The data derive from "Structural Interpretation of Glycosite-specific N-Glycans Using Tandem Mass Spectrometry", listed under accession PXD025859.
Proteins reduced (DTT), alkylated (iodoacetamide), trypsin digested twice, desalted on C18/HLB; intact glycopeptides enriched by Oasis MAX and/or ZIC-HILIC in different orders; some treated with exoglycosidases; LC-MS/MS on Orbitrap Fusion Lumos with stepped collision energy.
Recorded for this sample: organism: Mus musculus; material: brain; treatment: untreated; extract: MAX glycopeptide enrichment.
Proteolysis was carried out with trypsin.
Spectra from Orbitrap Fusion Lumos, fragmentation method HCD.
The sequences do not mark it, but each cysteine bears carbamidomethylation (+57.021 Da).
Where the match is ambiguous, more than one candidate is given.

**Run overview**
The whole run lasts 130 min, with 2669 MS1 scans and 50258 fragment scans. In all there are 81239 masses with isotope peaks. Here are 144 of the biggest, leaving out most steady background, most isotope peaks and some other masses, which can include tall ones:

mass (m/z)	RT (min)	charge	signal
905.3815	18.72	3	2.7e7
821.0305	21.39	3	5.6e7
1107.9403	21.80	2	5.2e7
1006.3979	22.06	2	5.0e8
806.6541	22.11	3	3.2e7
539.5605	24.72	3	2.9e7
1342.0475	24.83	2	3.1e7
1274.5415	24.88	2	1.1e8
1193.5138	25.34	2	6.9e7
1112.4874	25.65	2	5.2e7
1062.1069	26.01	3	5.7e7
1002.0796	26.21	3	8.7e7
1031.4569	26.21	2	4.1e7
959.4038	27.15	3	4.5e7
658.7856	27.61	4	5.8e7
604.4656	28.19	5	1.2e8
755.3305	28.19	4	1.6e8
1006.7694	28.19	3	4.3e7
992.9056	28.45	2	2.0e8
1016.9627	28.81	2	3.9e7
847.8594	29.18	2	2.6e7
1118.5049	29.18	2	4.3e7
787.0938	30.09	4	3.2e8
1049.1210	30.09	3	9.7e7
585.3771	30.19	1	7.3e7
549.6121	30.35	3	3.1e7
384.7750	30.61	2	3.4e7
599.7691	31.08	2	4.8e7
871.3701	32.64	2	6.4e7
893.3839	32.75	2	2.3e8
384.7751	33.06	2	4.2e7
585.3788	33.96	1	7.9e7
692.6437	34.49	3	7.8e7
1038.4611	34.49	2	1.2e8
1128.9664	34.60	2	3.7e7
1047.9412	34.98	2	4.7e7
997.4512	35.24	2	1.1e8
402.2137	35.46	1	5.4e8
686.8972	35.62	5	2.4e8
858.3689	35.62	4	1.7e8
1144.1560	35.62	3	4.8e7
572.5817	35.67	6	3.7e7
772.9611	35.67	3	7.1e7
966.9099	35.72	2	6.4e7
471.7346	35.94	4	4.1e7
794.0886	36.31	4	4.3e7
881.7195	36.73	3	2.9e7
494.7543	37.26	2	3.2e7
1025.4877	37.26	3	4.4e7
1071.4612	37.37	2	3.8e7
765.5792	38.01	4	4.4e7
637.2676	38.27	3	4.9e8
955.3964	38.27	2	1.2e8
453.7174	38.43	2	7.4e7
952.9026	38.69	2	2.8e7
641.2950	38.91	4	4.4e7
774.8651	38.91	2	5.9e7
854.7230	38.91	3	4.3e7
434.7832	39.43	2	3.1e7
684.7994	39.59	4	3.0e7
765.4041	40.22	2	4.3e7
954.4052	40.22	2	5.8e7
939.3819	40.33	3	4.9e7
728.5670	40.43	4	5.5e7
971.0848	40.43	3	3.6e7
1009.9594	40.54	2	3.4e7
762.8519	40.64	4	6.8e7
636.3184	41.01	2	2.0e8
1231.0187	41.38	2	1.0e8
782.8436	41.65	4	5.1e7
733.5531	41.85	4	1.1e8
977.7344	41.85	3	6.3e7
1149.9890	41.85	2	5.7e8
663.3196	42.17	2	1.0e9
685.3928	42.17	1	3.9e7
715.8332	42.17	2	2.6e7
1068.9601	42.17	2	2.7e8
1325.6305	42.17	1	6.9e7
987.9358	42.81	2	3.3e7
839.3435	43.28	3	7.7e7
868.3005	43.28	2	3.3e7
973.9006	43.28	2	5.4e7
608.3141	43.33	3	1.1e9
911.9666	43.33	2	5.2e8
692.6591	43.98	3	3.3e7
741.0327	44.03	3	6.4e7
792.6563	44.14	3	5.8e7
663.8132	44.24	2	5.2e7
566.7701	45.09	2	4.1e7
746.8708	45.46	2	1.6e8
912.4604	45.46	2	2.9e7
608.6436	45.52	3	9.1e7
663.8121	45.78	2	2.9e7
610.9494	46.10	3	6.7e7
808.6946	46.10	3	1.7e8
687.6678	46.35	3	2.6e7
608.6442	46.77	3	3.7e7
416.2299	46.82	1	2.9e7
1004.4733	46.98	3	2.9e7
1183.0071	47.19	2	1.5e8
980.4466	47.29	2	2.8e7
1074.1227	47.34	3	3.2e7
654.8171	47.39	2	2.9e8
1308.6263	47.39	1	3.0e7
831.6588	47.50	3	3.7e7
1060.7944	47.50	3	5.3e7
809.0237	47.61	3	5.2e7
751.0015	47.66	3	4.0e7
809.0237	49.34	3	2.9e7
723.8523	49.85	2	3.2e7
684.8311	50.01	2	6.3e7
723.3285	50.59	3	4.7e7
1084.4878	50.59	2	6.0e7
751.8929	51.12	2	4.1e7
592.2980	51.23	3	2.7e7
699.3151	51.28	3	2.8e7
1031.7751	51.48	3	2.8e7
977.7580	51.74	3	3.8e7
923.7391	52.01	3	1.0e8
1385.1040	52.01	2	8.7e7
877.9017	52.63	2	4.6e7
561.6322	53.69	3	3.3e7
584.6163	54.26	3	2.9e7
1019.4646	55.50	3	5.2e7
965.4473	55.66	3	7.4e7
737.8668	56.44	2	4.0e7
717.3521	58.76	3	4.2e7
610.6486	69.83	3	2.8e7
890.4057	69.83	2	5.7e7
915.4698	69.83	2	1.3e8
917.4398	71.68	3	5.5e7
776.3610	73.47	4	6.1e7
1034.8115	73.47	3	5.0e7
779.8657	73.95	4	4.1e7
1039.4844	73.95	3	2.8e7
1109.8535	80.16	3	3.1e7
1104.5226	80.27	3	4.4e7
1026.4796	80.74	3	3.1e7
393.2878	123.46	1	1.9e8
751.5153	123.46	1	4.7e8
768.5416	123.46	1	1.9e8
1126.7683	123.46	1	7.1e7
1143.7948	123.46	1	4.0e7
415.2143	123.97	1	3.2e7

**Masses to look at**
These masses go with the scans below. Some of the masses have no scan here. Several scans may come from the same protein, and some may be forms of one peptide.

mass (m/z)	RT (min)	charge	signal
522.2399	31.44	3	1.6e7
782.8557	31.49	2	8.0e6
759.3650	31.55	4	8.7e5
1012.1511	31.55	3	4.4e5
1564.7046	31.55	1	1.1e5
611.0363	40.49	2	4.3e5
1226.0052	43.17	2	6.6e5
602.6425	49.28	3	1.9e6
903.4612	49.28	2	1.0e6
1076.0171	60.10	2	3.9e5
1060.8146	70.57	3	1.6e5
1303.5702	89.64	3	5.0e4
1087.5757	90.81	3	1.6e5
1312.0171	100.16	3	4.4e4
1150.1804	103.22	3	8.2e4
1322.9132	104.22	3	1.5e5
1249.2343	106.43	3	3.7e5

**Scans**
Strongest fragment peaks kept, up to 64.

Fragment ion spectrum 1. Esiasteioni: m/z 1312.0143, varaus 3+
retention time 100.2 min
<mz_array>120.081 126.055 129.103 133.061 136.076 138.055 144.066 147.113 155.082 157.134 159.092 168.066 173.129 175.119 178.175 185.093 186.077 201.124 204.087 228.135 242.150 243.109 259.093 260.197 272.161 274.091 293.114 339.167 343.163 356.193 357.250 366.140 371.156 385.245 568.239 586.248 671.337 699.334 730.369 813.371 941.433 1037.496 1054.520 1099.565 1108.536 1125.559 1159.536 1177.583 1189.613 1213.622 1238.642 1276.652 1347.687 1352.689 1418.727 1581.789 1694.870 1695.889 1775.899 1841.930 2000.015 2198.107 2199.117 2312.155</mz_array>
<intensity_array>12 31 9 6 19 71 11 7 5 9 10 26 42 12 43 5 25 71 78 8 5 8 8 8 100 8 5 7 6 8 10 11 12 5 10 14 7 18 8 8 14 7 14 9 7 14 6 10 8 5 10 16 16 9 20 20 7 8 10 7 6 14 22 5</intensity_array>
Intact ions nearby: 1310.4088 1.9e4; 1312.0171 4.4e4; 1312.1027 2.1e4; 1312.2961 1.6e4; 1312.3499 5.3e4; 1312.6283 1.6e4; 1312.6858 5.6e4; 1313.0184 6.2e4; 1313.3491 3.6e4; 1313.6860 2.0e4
Peak annotations:
  120.081 imm(F)
  129.103 y1-H2O
  136.076 imm(Y)
  147.113 y1
  159.092 imm(W)
  173.129 a2
  201.124 b2
  243.109 int. GNA
  260.197 y2
  272.161 b3
  356.193 int. QIN
  357.250 a4
  371.156 int. PSGE
  385.245 b4
  586.248 int. PSGESQ
  1099.565 y20++
  1189.613 y10
  1276.652 y11
  1347.687 y12
  1418.727 y13
  1581.789 y14
  1694.870 y15
  1841.930 y16
  2000.015 y18
  2198.107 y20
  2199.117 y20 13C
  2312.155 y21
Best match: TVAIPSGESQINQIALNPTGTFLYAASGNAVRMWDLK
P(correct): 90%

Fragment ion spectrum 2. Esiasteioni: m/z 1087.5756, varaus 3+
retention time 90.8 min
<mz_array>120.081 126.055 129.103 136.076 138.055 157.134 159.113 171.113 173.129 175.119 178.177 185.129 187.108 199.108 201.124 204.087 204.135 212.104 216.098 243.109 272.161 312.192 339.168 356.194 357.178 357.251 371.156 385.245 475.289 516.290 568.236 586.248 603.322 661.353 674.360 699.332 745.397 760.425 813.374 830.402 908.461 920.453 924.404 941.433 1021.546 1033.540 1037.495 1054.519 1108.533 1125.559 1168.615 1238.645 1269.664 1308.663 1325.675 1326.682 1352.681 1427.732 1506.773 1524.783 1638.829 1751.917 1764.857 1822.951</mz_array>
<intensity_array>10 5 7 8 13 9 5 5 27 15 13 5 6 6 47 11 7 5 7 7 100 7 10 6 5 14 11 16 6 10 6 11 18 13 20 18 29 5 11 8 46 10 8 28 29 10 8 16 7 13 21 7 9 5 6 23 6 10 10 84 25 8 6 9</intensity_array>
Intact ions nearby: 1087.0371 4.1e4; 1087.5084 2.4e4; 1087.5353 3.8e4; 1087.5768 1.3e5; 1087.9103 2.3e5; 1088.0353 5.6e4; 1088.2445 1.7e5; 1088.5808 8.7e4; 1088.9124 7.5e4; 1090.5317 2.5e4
Compared with scan 1, the neutral mass is about 673.32 Da lighter. The peaks in common include scan 1's b2, b3 and b4. Moved by the same mass: scan 1's y10 to 516.290 (y5 here), y11 to 603.322 (y6 here), y12 to 674.360 (y7 here), y13 to 745.397 (y8 here), y14 to 908.461 (y9 here).
Peak annotations:
  120.081 imm(F)
  136.076 imm(Y)
  157.134 int. AI-CO
  171.113 int. VA
  173.129 a2
  175.119 y1
  185.129 int. AI
  199.108 int. PT
  201.124 b2
  212.104 int. NP
  216.098 int. SQ
  243.109 int. NQ
  272.161 b3
  356.194 int. QIN
  357.178 int. PTGT
  357.251 a4
  371.156 int. PSGE
  385.245 b4
  516.290 y5
  586.248 int. PSGESQ
  603.322 y6
  674.360 y7
  745.397 y8
  908.461 y9
  1021.546 y10
  1168.615 y11
  1269.664 y12
  1325.675 b13
  1326.682 y13
  1427.732 y14
  1506.773 y15-H2O
  1524.783 y15
  1638.829 y16
  1751.917 y17
  1822.951 y18
Best match: TVAIPSGESQINQIALNPTGTFLYAASGNAVR
P(correct): 99%
Further peaks fit a co-eluting peptide: SVSQGFCFNILCVGETGLGK [z=2] - b2 187.108, y2 204.135, y5 475.289, y7 661.353, y8 760.425, y9 920.453, y10 1033.540

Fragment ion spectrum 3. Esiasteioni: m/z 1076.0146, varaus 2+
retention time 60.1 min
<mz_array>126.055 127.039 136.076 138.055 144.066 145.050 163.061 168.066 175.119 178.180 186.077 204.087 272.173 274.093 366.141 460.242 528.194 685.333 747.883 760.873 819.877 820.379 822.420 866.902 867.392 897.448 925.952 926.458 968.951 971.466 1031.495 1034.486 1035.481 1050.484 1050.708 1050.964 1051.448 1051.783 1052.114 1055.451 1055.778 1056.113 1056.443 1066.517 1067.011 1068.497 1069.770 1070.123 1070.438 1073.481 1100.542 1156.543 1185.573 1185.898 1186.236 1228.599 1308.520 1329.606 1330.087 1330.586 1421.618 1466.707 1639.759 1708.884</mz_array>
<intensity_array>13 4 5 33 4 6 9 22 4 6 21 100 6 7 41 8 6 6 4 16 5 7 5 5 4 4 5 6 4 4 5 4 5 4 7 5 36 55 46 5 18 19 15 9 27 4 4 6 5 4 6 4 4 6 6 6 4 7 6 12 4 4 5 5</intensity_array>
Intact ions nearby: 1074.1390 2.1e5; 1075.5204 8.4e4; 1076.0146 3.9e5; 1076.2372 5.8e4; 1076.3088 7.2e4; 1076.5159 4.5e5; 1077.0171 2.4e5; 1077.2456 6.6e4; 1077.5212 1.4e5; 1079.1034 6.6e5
Peak annotations:
  175.119 y1
  685.333 b6
  822.420 y8
  866.902 y16++
  968.951 y18++
  1067.011 precursor-H2O++
  1100.542 b10
  1329.606 b12
  1466.707 y14
Best match: LTGFHETSNINDFSAGVAN[Deamidated]R
P(correct): 25%

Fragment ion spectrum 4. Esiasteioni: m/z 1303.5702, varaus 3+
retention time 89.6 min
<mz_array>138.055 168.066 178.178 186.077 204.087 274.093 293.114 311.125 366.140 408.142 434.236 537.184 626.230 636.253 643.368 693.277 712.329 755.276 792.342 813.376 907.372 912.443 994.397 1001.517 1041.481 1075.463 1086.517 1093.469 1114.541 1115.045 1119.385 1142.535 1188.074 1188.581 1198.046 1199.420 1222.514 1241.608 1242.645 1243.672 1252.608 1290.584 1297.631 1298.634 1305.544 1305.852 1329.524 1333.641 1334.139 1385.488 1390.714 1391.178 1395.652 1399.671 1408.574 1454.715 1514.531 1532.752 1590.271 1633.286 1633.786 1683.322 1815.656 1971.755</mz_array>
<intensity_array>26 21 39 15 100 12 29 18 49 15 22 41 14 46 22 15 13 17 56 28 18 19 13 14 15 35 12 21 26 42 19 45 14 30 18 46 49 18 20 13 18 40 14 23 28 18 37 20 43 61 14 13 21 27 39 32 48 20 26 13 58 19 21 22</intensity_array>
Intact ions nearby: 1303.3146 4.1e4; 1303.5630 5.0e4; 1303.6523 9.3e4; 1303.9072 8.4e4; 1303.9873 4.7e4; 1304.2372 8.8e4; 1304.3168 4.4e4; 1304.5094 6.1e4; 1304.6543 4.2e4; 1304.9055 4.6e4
Peak annotations:
  434.236 y4
  712.329 y6
  813.376 y7
  912.443 y8
  1041.481 y9
  1119.385 b8
  1142.535 y10
  1198.046 y23++
  1199.420 b9-NH3
  1241.608 y11
  1290.584 y25++
  1329.524 b10
  1395.652 y27++
  1399.671 y13
Best match: FMNVCFCCPIGQGYGLTESCGAGTVTEVTDYTTGR
P(correct): 85%

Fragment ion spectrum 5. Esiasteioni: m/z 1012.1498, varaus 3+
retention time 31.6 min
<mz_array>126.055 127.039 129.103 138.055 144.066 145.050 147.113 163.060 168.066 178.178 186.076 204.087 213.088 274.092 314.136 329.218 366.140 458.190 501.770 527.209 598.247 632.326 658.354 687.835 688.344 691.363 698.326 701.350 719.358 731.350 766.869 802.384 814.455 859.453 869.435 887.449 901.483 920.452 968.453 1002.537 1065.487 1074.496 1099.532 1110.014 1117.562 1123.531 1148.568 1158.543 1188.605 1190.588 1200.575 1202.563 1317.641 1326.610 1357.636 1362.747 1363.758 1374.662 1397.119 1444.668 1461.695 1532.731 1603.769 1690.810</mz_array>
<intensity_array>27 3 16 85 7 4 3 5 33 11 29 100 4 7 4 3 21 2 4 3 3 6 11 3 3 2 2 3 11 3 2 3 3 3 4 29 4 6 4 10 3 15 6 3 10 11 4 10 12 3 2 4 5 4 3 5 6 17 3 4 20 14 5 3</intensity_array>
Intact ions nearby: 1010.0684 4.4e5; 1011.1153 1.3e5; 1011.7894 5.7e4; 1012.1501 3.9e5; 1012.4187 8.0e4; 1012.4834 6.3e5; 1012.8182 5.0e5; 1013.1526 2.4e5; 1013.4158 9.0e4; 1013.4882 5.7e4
Peak annotations:
  129.103 y1-H2O
  147.113 y1
  314.136 int. ESP
  329.218 b3
  458.190 int. PDTGS
  501.770 y9++
  632.326 b6
  658.354 y6
  687.835 y13++
  691.363 a7
  701.350 b7-H2O
  719.358 b7
  731.350 y14++
  766.869 y15++
  802.384 y16++
  814.455 y7
  859.453 a9
  869.435 b9-H2O
  887.449 b9
  901.483 y8
  968.453 y20++
  1002.537 y9
  1065.487 y22-H2O++
  1074.496 y22++
  1099.532 b11
  1110.014 y23++
  1117.562 y10
  1158.543 y24++
  1188.605 y11
  1200.575 b12
  1317.641 y12
  1326.610 b14-H2O
  1357.636 y13-NH3
  1374.662 y13
  1397.119 y29++
  1444.668 b30++
  1461.695 y14
  1532.731 y15
  1603.769 y16
  1690.810 y17
Best match: KLSSSESPAPDTGSSAASGEADTSRPGTQQK
P(correct): 99%

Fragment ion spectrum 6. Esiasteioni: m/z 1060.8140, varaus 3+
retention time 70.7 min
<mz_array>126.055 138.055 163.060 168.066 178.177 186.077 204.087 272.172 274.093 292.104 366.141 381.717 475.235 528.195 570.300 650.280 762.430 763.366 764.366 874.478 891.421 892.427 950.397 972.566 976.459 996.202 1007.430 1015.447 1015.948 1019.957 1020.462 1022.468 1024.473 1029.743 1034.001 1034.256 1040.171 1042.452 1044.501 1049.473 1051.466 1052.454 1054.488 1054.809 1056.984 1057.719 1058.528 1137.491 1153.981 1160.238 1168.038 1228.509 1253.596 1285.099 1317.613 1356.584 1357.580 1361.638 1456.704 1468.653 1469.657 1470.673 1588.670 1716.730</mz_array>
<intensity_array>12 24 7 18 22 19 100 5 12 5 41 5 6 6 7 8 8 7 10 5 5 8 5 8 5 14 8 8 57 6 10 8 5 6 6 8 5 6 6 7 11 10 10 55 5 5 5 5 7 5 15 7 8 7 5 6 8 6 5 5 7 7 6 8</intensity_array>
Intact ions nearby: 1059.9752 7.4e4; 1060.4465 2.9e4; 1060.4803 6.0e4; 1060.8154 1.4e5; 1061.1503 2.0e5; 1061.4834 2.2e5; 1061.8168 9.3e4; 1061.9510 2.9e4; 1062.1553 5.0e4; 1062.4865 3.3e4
Peak annotations:
  570.300 y13++
  874.478 y10
  1044.501 y20++
  1054.809 precursor-H2O+++
  1153.981 b20++
  1168.038 y22++
  1317.613 y25++
Best match: ENSESEGISCHYWSLFDGHAGSGAAVVASR
P(correct): 60%

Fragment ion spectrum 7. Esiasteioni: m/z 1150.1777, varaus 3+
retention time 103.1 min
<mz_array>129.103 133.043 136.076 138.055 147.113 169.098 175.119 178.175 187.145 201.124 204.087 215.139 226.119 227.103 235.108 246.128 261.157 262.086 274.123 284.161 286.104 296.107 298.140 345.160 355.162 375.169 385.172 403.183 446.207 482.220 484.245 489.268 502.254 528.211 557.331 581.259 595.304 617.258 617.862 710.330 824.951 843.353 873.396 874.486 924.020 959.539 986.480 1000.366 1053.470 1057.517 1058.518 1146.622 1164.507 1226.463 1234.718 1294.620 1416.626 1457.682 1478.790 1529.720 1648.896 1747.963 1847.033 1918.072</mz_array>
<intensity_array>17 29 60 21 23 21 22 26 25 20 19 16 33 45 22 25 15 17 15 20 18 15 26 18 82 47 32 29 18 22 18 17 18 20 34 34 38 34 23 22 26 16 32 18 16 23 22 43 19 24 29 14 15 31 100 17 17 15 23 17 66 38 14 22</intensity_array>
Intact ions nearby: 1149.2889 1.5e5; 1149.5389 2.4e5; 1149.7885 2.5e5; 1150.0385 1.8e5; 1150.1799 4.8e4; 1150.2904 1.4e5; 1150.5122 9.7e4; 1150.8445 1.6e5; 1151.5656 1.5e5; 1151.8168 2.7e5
Peak annotations:
  129.103 y1-H2O
  133.043 imm(C(cam))
  136.076 imm(Y)
  147.113 y1
  187.145 a2
  215.139 b2
  261.157 y2
  375.169 b3
  489.268 y4
  1053.470 y8
  1164.507 y9-NH3
  1294.620 y10
  1457.682 y11
Best match: TICYPEYAGSNTYEEAAAYIQCQFEDLNK
P(correct): 90%

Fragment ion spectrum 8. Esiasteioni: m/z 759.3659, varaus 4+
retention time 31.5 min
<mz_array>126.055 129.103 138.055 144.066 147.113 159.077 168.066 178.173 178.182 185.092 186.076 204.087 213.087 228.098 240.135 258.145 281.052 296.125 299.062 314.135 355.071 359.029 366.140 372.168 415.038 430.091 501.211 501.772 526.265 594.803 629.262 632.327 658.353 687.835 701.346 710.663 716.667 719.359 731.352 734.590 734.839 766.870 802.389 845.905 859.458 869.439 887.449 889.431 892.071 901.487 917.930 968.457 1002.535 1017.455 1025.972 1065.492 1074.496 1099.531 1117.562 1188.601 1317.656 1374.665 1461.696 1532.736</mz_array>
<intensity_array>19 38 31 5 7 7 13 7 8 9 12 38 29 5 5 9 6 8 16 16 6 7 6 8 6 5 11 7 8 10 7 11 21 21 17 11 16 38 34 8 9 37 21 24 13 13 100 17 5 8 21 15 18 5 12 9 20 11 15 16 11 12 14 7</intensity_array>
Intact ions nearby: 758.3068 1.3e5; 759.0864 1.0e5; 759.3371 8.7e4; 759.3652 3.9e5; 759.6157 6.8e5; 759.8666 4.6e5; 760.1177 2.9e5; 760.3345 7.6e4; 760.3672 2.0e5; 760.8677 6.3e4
The same neutral mass as scan 5, in a different charge state and at about the same time. The peaks in common include scan 5's y13++, y14, y14++, y15, y15++, y16++, y20++ and y22++.
Peak annotations:
  129.103 y1-H2O
  147.113 y1
  159.077 int. TG
  185.092 int. SP
  213.087 int. PD
  258.145 y2-NH3
  296.125 int. ESP-H2O
  314.135 int. ESP
  501.772 y9++
  594.803 y11++
  632.327 b6
  658.353 y6
  687.835 y13++
  701.346 b7-H2O
  716.667 y22+++
  719.359 b7
  731.352 y14++
  766.870 y15++
  802.389 y16++
  845.905 y17++
  859.458 a9
  869.439 b9-H2O
  887.449 b9
  901.487 y8
  917.930 y19++
  968.457 y20++
  1002.535 y9
  1017.455 y21-NH3++
  1025.972 y21++
  1065.492 y22-H2O++
  1074.496 y22++
  1099.531 b11
  1117.562 y10
  1188.601 y11
  1374.665 y13
  1461.696 y14
  1532.736 y15
Best match: KLSSSESPAPDTGSSAASGEADTSRPGTQQK
P(correct): 99%

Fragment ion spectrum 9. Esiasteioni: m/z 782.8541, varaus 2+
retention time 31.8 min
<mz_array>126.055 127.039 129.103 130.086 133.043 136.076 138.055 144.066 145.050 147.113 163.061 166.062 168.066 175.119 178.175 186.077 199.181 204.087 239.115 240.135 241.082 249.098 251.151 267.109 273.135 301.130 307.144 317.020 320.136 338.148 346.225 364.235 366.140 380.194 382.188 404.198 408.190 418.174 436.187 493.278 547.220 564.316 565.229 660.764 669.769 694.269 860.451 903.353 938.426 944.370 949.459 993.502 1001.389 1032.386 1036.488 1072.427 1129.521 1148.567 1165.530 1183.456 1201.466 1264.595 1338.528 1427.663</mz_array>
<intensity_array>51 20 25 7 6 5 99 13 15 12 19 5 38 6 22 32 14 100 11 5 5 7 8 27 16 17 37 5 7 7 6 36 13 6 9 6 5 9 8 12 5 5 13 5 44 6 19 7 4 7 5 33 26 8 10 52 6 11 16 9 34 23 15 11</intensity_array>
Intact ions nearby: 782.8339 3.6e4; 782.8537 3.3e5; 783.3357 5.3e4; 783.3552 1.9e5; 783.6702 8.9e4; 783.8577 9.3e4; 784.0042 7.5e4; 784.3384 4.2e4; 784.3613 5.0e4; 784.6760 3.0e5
Peak annotations:
  129.103 y1-H2O
  130.086 y1-NH3
  133.043 imm(C(cam))
  136.076 imm(Y)
  147.113 y1
  199.181 a2
  307.144 y2
  320.136 int. HEA-H2O
  338.148 int. HEA
  346.225 b3-H2O
  364.235 b3
  380.194 int. IHE
  418.174 y3-H2O
  436.187 y3
  493.278 b4
  547.220 y4-H2O
  564.316 b5
  565.229 y4
  660.764 y11-H2O++
  669.769 y11++
  694.269 y5
  944.370 y7
  1001.389 y8
  1072.427 y9
  1129.521 b10
  1183.456 y10-H2O
  1201.466 y10
  1338.528 y11
Best match: IIHEAGYSEEECK
P(correct): 99%

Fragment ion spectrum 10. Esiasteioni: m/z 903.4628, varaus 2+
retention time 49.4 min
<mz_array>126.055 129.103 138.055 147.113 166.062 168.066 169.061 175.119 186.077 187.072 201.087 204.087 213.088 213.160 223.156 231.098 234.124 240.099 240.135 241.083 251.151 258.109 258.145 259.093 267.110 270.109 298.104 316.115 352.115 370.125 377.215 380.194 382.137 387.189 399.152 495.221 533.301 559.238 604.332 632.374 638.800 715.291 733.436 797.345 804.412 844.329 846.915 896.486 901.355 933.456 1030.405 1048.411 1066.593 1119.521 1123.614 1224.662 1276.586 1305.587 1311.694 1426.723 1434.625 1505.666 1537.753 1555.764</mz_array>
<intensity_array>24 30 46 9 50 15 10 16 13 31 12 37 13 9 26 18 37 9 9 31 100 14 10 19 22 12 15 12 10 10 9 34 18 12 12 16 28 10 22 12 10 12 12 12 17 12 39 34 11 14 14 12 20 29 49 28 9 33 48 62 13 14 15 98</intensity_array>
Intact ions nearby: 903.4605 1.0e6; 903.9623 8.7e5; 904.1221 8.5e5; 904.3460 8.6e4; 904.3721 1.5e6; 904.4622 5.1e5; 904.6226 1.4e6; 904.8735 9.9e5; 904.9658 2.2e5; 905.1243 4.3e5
Peak annotations:
  175.119 y1
  223.156 a2
  240.135 int. TVG-H2O
  251.151 b2
  258.145 int. TVG
  267.110 int. HE
  377.215 y3
  380.194 b3
  382.137 int. HED
  495.221 b4
  533.301 y5
  632.374 y6
  797.345 b8
  846.915 y16++
  896.486 y8
  1066.593 y10
  1123.614 y11
  1224.662 y12
  1311.694 y13
  1426.723 y14
  1537.753 y15-H2O
  1555.764 y15
Best match: IHEDSTGGIYTVGVTTR
P(correct): 99%
Further peaks fit a co-eluting peptide: EGSSEKDEGEQEEEEGETEAEGEGEEAEAKEEK [z=4] - y1 147.113, b2 187.072, y5 604.332, y7 804.412, y8 933.456, b10 1048.411, y10 1119.521, y12 1305.587, y13 1434.625, y14 1505.666

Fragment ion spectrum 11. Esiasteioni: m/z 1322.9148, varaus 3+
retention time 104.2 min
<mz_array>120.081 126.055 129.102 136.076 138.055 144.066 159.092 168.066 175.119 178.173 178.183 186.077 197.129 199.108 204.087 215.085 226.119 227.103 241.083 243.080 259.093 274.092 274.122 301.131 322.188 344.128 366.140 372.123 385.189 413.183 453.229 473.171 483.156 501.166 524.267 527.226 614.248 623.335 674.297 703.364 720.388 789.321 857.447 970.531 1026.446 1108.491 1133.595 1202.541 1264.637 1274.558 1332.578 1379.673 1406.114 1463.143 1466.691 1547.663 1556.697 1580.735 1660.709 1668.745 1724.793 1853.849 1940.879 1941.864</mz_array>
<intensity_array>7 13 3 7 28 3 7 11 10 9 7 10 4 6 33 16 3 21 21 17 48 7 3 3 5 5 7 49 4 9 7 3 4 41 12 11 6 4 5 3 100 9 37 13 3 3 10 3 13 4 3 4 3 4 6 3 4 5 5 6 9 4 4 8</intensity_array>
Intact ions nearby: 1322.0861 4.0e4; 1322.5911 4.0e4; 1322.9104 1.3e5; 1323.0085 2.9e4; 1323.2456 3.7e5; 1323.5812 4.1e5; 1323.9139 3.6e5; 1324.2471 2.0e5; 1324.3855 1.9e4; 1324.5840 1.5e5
Peak annotations:
  120.081 imm(F)
  136.076 imm(Y)
  159.092 imm(W)
  175.119 y1
  322.188 y2
  413.183 int. PEW
  453.229 y3
  524.267 y4
  527.226 int. PEWN
  623.335 y5
  674.297 int. PEWNF
  703.364 y6-NH3
  720.388 y6
  789.321 int. PEWNFD
  857.447 y7
  970.531 y8
  1026.446 y18-NH3++
  1108.491 y19++
  1133.595 y9
  1202.541 y21++
  1264.637 y10
  1274.558 y23++
  1379.673 y11
  1466.691 y12
  1580.735 y13
  1724.793 y15
  1853.849 y16
  1940.879 y17
Best match: CVEELPEWNFDGSSTFQSEGSNSDMYLHPVAMFR
P(correct): 99%

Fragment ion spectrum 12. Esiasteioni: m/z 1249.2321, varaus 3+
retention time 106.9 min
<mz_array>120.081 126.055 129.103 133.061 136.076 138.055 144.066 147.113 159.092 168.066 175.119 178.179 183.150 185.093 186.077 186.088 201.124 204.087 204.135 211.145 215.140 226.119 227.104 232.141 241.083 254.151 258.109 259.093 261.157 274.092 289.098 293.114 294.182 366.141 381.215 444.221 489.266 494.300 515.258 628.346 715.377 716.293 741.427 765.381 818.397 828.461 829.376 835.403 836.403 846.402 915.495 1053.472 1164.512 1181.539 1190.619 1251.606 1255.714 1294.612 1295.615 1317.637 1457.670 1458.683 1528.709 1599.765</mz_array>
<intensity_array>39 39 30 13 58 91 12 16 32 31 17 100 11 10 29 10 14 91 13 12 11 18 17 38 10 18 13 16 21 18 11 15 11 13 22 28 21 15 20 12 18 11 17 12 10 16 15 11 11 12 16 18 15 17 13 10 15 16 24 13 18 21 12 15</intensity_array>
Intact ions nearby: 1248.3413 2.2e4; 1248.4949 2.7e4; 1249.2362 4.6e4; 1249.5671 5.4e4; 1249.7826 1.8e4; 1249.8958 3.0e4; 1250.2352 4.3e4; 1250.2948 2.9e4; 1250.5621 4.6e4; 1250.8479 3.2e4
Relative to scan 7, this peptide measures about 297.16 Da heavier. The peaks in common include scan 7's y1, y2, y4, y8, y10 and y11.
Peak annotations:
  120.081 imm(F)
  129.103 y1-H2O
  136.076 imm(Y)
  147.113 y1
  185.093 b2
  261.157 y2
  381.215 b4-H2O
  489.266 y4
  494.300 b5-H2O
  765.381 y6
  835.403 b7
  836.403 b7 13C
  1053.472 y8
  1164.512 y9-NH3
  1181.539 y9
  1294.612 y10
  1295.615 b11
  1457.670 y11
  1458.683 y11 13C
  1528.709 y12
  1599.765 y13
Best match: SPLTICYPEYAGSNTYEEAAAYIQCQFEDLNK
P(correct): 90%

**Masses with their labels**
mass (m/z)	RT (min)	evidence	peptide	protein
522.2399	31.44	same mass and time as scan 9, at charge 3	IIHEAGYSEEECK	Gnai1
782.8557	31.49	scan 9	IIHEAGYSEEECK	Gnai1
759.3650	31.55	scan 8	KLSSSESPAPDTGSSAASGEADTSRPGTQQK	Kif21a
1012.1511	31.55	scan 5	KLSSSESPAPDTGSSAASGEADTSRPGTQQK	Kif21a
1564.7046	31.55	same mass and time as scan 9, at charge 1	IIHEAGYSEEECK	Gnai1
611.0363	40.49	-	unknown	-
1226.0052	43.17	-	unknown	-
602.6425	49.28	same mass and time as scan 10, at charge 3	IHEDSTGGIYTVGVTTR	Kif21a
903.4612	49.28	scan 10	IHEDSTGGIYTVGVTTR	Kif21a
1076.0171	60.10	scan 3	LTGFHETSNINDFSAGVAN[Deamidated]R (only a guess)	Glul, if the peptide is right
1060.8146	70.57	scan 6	ENSESEGISCHYWSLFDGHAGSGAAVVASR (uncertain)	Ppm1h, if the peptide is right
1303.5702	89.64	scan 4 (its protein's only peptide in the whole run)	FMNVCFCCPIGQGYGLTESCGAGTVTEVTDYTTGR	Acsl4 (rests on one peptide)
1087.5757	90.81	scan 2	TVAIPSGESQINQIALNPTGTFLYAASGNAVR	Kif21a
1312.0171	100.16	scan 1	TVAIPSGESQINQIALNPTGTFLYAASGNAVRMWDLK	Kif21a
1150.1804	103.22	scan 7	TICYPEYAGSNTYEEAAAYIQCQFEDLNK	Gnai1
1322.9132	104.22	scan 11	CVEELPEWNFDGSSTFQSEGSNSDMYLHPVAMFR	Glul
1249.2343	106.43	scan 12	SPLTICYPEYAGSNTYEEAAAYIQCQFEDLNK	Gnai1

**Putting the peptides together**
- Scans 1, 2, 5, 8 and 10: 4 peptides of Kinesin-like protein KIF21A (Kif21a, Q9QXL2). These scans cover residues 177-193, 853-883 and 1442-1478 of its 1672 residues.
- Scans 7, 9 and 12: 3 peptides of Guanine nucleotide-binding protein G(i) subunit alpha-1 (Gnai1, B2RSH2). These scans cover residues 55-67 and 281-312 of its 354 residues.